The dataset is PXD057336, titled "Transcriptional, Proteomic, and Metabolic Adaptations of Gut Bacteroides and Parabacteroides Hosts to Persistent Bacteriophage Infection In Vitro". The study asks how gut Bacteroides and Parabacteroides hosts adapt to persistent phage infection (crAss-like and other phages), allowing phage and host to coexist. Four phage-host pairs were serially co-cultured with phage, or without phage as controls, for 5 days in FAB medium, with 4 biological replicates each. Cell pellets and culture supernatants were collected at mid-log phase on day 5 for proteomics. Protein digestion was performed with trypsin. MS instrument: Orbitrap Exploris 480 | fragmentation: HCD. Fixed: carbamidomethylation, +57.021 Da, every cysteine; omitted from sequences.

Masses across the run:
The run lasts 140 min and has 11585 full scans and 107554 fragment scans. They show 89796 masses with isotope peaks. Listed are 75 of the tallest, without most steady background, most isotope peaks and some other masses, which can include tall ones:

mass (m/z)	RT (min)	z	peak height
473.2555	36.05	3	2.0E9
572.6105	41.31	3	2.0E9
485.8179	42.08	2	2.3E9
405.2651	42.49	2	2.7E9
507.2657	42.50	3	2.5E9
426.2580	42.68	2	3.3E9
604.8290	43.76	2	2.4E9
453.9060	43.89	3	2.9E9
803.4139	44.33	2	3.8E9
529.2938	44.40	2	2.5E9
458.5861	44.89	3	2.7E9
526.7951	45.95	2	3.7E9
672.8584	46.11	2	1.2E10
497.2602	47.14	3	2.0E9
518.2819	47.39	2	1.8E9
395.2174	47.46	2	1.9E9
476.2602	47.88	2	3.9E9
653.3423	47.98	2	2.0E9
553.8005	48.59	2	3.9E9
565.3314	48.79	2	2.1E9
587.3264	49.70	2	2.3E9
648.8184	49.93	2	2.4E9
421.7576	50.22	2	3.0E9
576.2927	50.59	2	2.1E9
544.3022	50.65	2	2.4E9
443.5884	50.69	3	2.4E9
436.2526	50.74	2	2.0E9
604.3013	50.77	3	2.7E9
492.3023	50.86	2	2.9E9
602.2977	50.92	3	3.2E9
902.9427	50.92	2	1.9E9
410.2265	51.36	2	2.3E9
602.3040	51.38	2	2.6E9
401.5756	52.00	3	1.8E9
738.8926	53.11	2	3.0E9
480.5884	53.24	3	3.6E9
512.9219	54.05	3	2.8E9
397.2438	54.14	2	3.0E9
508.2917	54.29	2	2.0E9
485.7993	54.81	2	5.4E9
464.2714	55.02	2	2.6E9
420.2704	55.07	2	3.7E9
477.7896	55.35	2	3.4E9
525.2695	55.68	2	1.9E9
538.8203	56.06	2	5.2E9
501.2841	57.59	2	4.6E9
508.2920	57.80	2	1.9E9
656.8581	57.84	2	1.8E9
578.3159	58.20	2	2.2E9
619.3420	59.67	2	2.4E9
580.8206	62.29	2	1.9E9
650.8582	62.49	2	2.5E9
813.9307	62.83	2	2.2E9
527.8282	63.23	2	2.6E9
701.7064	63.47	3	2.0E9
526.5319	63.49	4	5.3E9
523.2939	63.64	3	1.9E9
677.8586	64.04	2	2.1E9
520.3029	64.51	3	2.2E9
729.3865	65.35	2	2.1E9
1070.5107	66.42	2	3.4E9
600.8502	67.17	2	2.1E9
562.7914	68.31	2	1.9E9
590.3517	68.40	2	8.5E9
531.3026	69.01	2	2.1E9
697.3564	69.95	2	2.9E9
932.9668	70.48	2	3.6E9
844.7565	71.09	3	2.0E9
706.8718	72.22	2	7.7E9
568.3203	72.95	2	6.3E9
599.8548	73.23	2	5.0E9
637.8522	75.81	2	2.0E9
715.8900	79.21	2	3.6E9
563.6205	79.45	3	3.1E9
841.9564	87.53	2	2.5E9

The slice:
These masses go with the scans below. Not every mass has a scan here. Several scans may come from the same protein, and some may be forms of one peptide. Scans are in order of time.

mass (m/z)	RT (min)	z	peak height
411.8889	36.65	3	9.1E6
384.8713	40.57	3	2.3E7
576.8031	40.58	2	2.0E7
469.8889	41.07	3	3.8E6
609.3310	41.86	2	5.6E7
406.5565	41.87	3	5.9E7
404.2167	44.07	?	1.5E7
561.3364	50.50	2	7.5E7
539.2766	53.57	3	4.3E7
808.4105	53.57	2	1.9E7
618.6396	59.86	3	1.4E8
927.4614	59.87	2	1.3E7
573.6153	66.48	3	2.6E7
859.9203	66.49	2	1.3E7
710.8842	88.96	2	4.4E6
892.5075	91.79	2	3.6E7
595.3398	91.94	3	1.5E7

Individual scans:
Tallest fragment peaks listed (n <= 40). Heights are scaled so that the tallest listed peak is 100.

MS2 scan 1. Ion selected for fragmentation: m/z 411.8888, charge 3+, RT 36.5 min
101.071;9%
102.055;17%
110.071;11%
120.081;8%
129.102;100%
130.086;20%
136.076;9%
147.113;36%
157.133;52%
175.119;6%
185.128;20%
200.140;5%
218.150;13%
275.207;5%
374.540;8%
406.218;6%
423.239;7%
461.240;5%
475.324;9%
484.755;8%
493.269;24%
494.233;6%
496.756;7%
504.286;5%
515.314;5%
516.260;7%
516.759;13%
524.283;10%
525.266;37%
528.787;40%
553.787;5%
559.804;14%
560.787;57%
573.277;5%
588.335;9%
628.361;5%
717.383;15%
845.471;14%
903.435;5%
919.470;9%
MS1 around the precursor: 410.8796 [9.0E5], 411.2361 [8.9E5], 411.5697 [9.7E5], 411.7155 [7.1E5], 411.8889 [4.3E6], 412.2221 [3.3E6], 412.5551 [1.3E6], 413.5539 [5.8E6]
ID: LAGM[Oxidation]KEELQAK, high, 99%
Peaks accounted for: 101.071 [Imm-Q], 102.055 [Imm-E], 129.102 [y1-18], 130.086 [y1-17], 147.113 [y1], 157.133 [a2], 185.128 [b2], 200.140 [y2-18], 218.150 [y2], 423.239 [y7^2+], 493.269 [y9-64^2+], 496.756 [y8^2+], 516.260 [y9-18^2+], 516.759 [y9-17^2+], 525.266 [y9^2+], 528.787 [y10-64^2+], 560.787 [y10^2+], 588.335 [y5], 717.383 [y6], 845.471 [y7]

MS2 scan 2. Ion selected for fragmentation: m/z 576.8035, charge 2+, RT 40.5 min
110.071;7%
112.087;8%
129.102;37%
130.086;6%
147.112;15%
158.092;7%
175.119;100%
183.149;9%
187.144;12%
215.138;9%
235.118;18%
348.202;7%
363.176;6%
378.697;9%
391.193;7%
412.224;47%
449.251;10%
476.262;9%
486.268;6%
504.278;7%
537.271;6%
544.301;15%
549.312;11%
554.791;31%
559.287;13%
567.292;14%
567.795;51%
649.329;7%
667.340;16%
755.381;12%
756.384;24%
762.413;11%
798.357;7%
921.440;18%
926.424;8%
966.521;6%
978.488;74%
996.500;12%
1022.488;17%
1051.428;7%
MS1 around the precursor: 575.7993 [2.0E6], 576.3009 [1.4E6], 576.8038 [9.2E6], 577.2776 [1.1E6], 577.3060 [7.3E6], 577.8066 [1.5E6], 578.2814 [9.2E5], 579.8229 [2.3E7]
ID: LTDRYITDR, high, 99%
Peaks accounted for: 112.087 [Imm-R-17], 158.092 [y1-17], 175.119 [y1], 187.144 [a2], 215.138 [b2], 391.193 [y3], 412.224 [y6^2+], 486.268 [b4], 504.278 [y4], 567.795 [p-18^2+], 649.329 [b5], 667.340 [y5], 762.413 [b6], 921.440 [y7-17], 978.488 [b8], 1022.488 [y8-17]

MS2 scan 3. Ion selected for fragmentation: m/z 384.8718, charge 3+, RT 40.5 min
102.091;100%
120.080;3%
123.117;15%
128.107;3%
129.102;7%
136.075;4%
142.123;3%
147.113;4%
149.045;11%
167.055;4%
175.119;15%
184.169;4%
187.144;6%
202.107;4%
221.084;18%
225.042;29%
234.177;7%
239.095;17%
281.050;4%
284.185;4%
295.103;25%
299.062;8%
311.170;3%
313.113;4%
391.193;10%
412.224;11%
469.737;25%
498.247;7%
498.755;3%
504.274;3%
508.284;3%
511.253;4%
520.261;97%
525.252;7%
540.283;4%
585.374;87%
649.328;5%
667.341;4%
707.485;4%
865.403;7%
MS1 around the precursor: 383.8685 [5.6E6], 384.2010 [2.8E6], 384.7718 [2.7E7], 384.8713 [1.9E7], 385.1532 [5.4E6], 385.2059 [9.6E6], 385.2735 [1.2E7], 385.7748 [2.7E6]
Same neutral mass as scan 2, in a different charge state and at about the same time. Recurring here: that scan's b5, y1, y3, y4, y5 and y6^2+.
ID: LTDRYITDR, high, 99%
Peaks accounted for: 136.075 [Imm-Y], 175.119 [y1], 187.144 [a2], 391.193 [y3], 412.224 [y6^2+], 469.737 [y7^2+], 504.274 [y4], 511.253 [y8-18^2+], 520.261 [y8^2+], 649.328 [b5], 667.341 [y5]

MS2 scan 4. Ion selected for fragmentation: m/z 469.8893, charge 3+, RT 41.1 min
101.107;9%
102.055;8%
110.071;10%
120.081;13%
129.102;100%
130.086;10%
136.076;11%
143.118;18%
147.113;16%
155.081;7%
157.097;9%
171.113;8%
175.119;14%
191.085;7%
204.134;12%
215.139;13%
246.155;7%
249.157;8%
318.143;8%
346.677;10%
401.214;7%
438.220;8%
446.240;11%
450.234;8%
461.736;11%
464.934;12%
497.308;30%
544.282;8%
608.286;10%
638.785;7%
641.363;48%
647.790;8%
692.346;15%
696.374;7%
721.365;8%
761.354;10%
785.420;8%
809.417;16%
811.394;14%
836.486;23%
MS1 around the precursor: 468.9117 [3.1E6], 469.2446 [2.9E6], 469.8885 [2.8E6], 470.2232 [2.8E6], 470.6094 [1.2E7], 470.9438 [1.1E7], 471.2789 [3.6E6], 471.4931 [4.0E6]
ID: LEEM[Oxidation]KAEWEAR, fairly high, 90%
Peaks accounted for: 101.107 [Imm-K], 102.055 [Imm-E], 175.119 [y1], 215.139 [a2], 246.155 [y2], 638.785 [y10-18^2+], 647.790 [y10^2+], 761.354 [y6]

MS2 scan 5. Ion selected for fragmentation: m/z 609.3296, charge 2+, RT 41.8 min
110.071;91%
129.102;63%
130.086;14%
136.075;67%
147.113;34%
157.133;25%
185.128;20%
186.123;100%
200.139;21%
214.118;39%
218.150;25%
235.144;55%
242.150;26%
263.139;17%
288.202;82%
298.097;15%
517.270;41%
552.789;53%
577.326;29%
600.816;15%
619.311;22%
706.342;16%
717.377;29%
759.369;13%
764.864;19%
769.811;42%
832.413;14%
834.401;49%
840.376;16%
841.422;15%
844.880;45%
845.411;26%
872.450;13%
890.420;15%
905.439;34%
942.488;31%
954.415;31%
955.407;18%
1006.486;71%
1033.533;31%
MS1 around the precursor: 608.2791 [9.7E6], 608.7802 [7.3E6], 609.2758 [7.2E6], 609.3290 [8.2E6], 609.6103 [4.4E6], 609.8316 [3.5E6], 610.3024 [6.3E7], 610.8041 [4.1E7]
Relative to scan 1, this peptide measures about 16.00 Da lighter. The peaks in common include scan 1's b2, y1, y2 and y6. Shifted by that mass, divided by the ion's charge: that scan's y9^2+ to 517.270, y10^2+ to 552.789.
ID: LAGMKEELQAK, high, 99%
Peaks accounted for: 129.102 [y1-18], 130.086 [y1-17], 147.113 [y1], 157.133 [a2], 185.128 [b2], 200.139 [y2-18], 218.150 [y2], 242.150 [b3], 517.270 [y9^2+], 552.789 [y10^2+], 600.816 [p-17^2+], 717.377 [y6], 759.369 [b7], 872.450 [b8], 1033.533 [y9]
Further peaks fit a co-eluting peptide: NVTAGASPM[Oxidation]DIK, charge 2, m/z 610.30; its peaks: 214.118 [b2], 619.311 [y5], 706.342 [y6], 834.401 [y8], 905.439 [y9], 1006.486 [y10]

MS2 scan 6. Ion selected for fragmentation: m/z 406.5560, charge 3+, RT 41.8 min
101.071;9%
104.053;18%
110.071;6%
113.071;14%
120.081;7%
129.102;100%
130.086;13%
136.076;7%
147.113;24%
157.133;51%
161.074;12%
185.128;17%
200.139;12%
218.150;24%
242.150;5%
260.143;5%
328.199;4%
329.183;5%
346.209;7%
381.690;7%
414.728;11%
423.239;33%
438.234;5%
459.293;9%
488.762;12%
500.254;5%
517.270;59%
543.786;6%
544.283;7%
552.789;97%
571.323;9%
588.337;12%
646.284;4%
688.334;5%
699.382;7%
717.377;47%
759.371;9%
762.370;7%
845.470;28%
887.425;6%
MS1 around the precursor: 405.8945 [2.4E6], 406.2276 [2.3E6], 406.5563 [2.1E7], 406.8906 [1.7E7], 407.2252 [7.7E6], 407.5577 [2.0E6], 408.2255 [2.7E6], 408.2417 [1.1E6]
The same neutral mass as scan 5, in a different charge state and at about the same time. The peaks in common include that scan's b2, b3, b7, y1, y2, y6, y9^2+ and y10^2+.
ID: LAGMKEELQAK, high, 99%
Peaks accounted for: 101.071 [Imm-Q], 104.053 [Imm-M], 129.102 [y1-18], 130.086 [y1-17], 147.113 [y1], 157.133 [a2], 185.128 [b2], 200.139 [y2-18], 218.150 [y2], 242.150 [b3], 260.143 [int MK], 328.199 [y3-18], 329.183 [y3-17], 346.209 [y3], 414.728 [y7-17^2+], 423.239 [y7^2+], 459.293 [y4], 488.762 [y8^2+], 517.270 [y9^2+], 543.786 [y10-18^2+], 544.283 [y10-18^2+ M+1], 552.789 [y10^2+], 588.337 [y5], 717.377 [y6], 759.371 [b7], 845.470 [y7]

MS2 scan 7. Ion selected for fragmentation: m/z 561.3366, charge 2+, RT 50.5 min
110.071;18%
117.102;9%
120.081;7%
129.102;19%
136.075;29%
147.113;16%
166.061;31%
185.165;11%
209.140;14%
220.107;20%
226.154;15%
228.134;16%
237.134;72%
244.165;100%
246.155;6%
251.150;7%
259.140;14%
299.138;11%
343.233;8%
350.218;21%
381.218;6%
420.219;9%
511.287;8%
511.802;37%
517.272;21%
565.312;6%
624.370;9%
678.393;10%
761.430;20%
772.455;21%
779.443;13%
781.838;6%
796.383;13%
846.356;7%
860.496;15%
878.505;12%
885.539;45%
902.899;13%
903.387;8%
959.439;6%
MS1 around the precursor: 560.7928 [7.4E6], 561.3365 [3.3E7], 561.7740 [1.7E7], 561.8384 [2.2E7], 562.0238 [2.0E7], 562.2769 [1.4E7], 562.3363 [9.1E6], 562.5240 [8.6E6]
ID: VHLTNITVPK, high, 99%
Peaks accounted for: 110.071 [Imm-H], 129.102 [y1-18], 147.113 [y1], 209.140 [a2], 226.154 [y2-18], 228.134 [int NI], 237.134 [b2], 244.165 [y2], 251.150 [int HL], 343.233 [y3], 350.218 [b3], 381.218 [b7-18^2+], 511.802 [y9^2+], 565.312 [b5], 678.393 [b6], 761.430 [b7-18], 772.455 [y7], 779.443 [b7], 860.496 [b8-18], 878.505 [b8], 885.539 [y8]

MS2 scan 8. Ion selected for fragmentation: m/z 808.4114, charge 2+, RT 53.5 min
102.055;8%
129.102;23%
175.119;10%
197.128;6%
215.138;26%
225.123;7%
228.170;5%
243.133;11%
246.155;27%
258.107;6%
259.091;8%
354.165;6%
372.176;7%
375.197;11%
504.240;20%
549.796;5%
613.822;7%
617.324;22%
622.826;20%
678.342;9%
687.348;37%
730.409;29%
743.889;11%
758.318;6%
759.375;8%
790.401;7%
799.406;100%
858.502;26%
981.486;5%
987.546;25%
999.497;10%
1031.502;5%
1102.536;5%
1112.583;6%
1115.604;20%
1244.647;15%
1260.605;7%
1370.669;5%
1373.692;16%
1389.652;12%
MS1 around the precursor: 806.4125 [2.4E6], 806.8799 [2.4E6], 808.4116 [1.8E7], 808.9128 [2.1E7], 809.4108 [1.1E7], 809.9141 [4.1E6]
ID: EIEEQEKLIEEAR, high, 99%
Peaks accounted for: 102.055 [a1], 175.119 [y1], 215.138 [a2], 225.123 [b2-18], 243.133 [b2], 246.155 [y2], 258.107 [int EQ], 259.091 [int EE], 354.165 [b3-18], 372.176 [b3], 375.197 [y3], 504.240 [y4], 549.796 [y9-17^2+], 613.822 [y10-18^2+], 617.324 [y5], 622.826 [y10^2+], 678.342 [y11-18^2+], 687.348 [y11^2+], 730.409 [y6], 743.889 [y12^2+], 758.318 [b6], 799.406 [p-18^2+], 858.502 [y7], 981.486 [b8-18], 987.546 [y8], 999.497 [b8], 1112.583 [b9], 1115.604 [y9], 1244.647 [y10], 1370.669 [b11], 1373.692 [y11]
Further peaks fit a co-eluting peptide: VKEGTATGSFDTYLK, charge 2, m/z 808.91; its peaks: 228.170 [b2], 1031.502 [y9], 1102.536 [y10], 1260.605 [y12], 1389.652 [y13]

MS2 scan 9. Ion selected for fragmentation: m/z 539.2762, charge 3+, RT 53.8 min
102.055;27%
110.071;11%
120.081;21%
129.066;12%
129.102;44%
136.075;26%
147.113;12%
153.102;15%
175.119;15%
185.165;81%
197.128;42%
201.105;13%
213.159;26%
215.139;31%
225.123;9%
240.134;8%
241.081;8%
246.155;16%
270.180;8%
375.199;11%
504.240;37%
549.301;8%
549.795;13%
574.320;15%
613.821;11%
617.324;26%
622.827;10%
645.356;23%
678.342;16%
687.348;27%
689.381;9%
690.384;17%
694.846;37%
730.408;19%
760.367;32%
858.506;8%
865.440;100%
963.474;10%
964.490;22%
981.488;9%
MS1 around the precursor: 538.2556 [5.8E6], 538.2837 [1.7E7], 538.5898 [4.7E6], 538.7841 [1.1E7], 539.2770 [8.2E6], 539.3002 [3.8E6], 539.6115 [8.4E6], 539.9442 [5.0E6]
Same neutral mass as scan 8, at another charge and at about the same time. Shared peaks include that scan's y2, y3, y4, y5, y6, y7, y10^2+ and y11^2+.
ID: EIEEQEKLIEEAR, high, 99%
Peaks accounted for: 102.055 [a1], 175.119 [y1], 215.139 [a2], 225.123 [b2-18], 246.155 [y2], 375.199 [y3], 504.240 [y4], 549.301 [y9-18^2+], 549.795 [y9-17^2+], 613.821 [y10-18^2+], 617.324 [y5], 622.827 [y10^2+], 678.342 [y11-18^2+], 687.348 [y11^2+], 730.408 [y6], 858.506 [y7], 981.488 [b8-18]

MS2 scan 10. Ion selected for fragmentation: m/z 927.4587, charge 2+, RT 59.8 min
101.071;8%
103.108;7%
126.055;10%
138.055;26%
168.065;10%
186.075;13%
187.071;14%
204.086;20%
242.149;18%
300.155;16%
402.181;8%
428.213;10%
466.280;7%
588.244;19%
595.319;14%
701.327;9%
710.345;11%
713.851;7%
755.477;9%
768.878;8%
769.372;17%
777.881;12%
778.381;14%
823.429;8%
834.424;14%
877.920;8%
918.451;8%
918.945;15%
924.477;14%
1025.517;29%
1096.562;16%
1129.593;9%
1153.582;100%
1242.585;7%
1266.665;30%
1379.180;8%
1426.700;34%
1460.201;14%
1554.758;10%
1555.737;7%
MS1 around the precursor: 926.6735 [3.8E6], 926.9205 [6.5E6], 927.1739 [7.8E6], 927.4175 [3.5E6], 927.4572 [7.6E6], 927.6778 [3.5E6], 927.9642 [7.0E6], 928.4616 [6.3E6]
ID: GEIQCIGATTLDEYRK, high, 99%
Peaks accounted for: 101.071 [Imm-Q], 187.071 [b2], 242.149 [int IQ], 300.155 [b3], 402.181 [int IQC], 428.213 [b4], 466.280 [y3], 588.244 [b5], 595.319 [y4], 701.327 [b6], 710.345 [y5], 713.851 [y12^2+], 768.878 [y13-18^2+], 769.372 [y13-17^2+], 777.881 [y13^2+], 778.381 [y13^2+ M+1], 823.429 [y6], 834.424 [y14^2+], 918.451 [p-18^2+], 918.945 [p-17^2+], 924.477 [y7], 1025.517 [y8], 1096.562 [y9], 1153.582 [y10], 1266.665 [y11], 1426.700 [y12], 1554.758 [y13]

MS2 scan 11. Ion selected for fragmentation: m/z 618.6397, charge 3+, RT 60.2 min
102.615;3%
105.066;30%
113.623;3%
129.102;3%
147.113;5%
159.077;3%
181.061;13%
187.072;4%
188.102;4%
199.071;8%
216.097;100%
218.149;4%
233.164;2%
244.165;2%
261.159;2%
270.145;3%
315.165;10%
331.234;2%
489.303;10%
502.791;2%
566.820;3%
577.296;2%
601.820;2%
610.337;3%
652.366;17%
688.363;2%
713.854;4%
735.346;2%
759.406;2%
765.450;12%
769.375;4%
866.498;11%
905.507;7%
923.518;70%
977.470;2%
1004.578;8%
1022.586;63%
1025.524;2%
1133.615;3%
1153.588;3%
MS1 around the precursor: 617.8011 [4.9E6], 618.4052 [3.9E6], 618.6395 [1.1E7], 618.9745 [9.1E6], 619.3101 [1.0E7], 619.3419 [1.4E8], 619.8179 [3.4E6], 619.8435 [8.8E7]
The same neutral mass as scan 10, in a different charge state and at about the same time. Shared peaks include scan 10's b2, y8, y10 and y12^2+.
ID: GEIQCIGATTLDEYRK, fairly high, 90%
Peaks accounted for: 129.102 [y1-18], 147.113 [y1], 159.077 [a2], 187.072 [b2], 577.296 [y10^2+], 713.854 [y12^2+], 769.375 [y13-17^2+], 1025.524 [y8], 1153.588 [y10]
Further peaks fit a co-eluting peptide: SQVGTLYGTLAK, charge 2, m/z 619.34; its peaks: 216.097 [b2], 218.149 [y2], 315.165 [b3], 331.234 [y3], 489.303 [y5], 652.366 [y6], 765.450 [y7], 866.498 [y8], 923.518 [y9], 1022.586 [y10]

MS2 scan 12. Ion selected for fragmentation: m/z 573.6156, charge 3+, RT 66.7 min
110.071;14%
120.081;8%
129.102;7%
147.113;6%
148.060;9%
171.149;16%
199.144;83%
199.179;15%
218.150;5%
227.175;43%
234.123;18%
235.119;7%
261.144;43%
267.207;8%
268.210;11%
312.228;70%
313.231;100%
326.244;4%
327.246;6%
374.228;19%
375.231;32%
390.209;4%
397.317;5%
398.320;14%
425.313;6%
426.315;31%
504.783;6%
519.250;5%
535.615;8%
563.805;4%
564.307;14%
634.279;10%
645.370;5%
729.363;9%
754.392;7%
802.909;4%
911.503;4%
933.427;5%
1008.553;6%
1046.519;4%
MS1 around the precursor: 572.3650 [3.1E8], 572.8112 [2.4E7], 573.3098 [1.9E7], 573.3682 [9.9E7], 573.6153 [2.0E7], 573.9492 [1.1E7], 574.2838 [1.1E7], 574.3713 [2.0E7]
ID: NFPDKAIDALDEAGSR, fairly high, 90%
Peaks accounted for: 120.081 [Imm-F], 234.123 [a2], 390.209 [y4], 519.250 [y5], 634.279 [y6], 729.363 [b14^2+], 802.909 [y15^2+], 933.427 [y9], 1046.519 [y10]

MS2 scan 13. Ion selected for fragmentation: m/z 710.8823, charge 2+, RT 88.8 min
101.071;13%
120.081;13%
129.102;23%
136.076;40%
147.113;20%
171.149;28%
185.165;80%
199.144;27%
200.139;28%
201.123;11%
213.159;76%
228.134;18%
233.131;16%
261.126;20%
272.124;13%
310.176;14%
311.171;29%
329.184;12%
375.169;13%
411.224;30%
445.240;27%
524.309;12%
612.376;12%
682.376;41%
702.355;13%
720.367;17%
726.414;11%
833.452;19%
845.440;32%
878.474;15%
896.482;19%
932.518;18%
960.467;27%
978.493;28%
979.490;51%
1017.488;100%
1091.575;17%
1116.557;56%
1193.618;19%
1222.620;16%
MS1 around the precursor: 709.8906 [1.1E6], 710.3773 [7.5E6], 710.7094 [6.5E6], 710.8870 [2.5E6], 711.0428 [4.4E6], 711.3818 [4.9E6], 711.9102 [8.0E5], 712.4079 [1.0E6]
ID: VVMLDMASVVAGTK, fairly high, 90%
Peaks accounted for: 129.102 [y1-18], 147.113 [y1], 171.149 [a2], 199.144 [b2], 978.493 [y10], 1091.575 [y11], 1222.620 [y12]
Further peaks fit a co-eluting peptide: IVISQANSTVVGDYGTITYK, charge 3, m/z 710.38; its peaks: 213.159 [b2], 310.176 [y2], 411.224 [y3], 524.309 [y4], 682.376 [y6], 726.414 [b7], 845.440 [y7], 960.467 [y8], 1017.488 [y9], 1116.557 [y10]

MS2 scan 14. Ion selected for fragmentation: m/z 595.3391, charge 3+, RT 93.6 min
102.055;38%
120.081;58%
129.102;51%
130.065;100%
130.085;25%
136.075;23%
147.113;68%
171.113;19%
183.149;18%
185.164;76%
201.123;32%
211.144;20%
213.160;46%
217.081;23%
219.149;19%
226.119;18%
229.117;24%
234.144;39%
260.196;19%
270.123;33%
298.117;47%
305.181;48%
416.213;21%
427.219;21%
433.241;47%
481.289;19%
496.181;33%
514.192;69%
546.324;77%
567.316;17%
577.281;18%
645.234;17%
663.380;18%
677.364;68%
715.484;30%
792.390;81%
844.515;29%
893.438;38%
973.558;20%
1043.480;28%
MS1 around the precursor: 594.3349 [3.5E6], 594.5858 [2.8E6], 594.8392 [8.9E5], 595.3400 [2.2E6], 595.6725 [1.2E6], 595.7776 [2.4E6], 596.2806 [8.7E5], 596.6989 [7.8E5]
ID: VIVEPTTAEETLQILK, fairly high, 90%
Peaks accounted for: 102.055 [Imm-E], 129.102 [y1-18], 130.085 [y1-17], 147.113 [y1], 185.164 [a2], 213.160 [b2], 260.196 [y2], 427.219 [int VEPT], 844.515 [y7], 973.558 [y8]

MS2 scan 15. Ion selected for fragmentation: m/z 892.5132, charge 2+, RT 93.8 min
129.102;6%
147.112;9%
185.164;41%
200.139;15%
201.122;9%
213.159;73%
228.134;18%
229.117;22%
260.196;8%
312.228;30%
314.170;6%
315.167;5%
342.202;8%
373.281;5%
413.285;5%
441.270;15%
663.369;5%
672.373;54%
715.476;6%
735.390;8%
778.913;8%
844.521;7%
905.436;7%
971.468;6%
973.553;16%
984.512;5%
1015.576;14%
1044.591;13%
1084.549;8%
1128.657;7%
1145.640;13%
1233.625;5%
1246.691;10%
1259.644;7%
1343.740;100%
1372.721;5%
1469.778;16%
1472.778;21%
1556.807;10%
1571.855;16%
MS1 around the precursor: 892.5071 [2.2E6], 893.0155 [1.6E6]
The same neutral mass as scan 14, at another charge and at about the same time. Recurring here: scan 14's b2, y1, y2 and y8.
ID: VIVEPTTAEETLQILK, fairly high, 90%
Peaks accounted for: 129.102 [y1-18], 147.112 [y1], 185.164 [a2], 201.122 [int VE-28], 213.159 [b2], 229.117 [int VE], 260.196 [y2], 312.228 [b3], 342.202 [int IVE], 373.281 [y3], 441.270 [b4], 663.369 [y12-18^2+], 672.373 [y12^2+], 715.476 [y6], 973.553 [y8], 1044.591 [y9], 1145.640 [y10], 1246.691 [y11], 1343.740 [y12], 1472.778 [y13], 1571.855 [y14]

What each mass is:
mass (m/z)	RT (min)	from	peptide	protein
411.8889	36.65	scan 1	LAGM[Oxidation]KEELQAK	ATP-dependent Clp protease ATP-binding subunit (A0A415AG23)
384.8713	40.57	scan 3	LTDRYITDR	ATP-dependent Clp protease ATP-binding subunit (A0A415AG23)
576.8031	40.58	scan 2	LTDRYITDR	ATP-dependent Clp protease ATP-binding subunit (A0A415AG23)
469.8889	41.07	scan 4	LEEM[Oxidation]KAEWEAR	ATP-dependent Clp protease ATP-binding subunit (A0A415AG23)
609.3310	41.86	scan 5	LAGMKEELQAK	ATP-dependent Clp protease ATP-binding subunit (A0A415AG23)
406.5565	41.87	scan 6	LAGMKEELQAK	ATP-dependent Clp protease ATP-binding subunit (A0A415AG23)
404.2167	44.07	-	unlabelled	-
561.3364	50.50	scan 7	VHLTNITVPK	ATP-dependent Clp protease ATP-binding subunit (A0A415AG23)
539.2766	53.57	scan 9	EIEEQEKLIEEAR	ATP-dependent Clp protease ATP-binding subunit (A0A415AG23)
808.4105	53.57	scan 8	EIEEQEKLIEEAR	ATP-dependent Clp protease ATP-binding subunit (A0A415AG23)
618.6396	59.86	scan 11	GEIQCIGATTLDEYRK	ATP-dependent Clp protease ATP-binding subunit (A0A415AG23)
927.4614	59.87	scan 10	GEIQCIGATTLDEYRK	ATP-dependent Clp protease ATP-binding subunit (A0A415AG23)
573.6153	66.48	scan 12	NFPDKAIDALDEAGSR	ATP-dependent Clp protease ATP-binding subunit (A0A415AG23)
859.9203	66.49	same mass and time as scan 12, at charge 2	NFPDKAIDALDEAGSR	ATP-dependent Clp protease ATP-binding subunit (A0A415AG23)
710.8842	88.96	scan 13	VVMLDMASVVAGTK	ATP-dependent Clp protease ATP-binding subunit (A0A415AG23)
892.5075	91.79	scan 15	VIVEPTTAEETLQILK	ATP-dependent Clp protease ATP-binding subunit (A0A415AG23)
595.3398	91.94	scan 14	VIVEPTTAEETLQILK	ATP-dependent Clp protease ATP-binding subunit (A0A415AG23)

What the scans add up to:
- Scans 1, 2, 3, 4, 5, 6, 7, 8, 9, 10, 11, 12, 13, 14 and 15: 9 peptides of ATP-dependent Clp protease ATP-binding subunit (DW712_12715, A0A415AG23, Bacteroides intestinalis). These scans cover residues 270-283, 338-353, 368-383, 408-455, 484-494 and 530-540 of its 840 residues.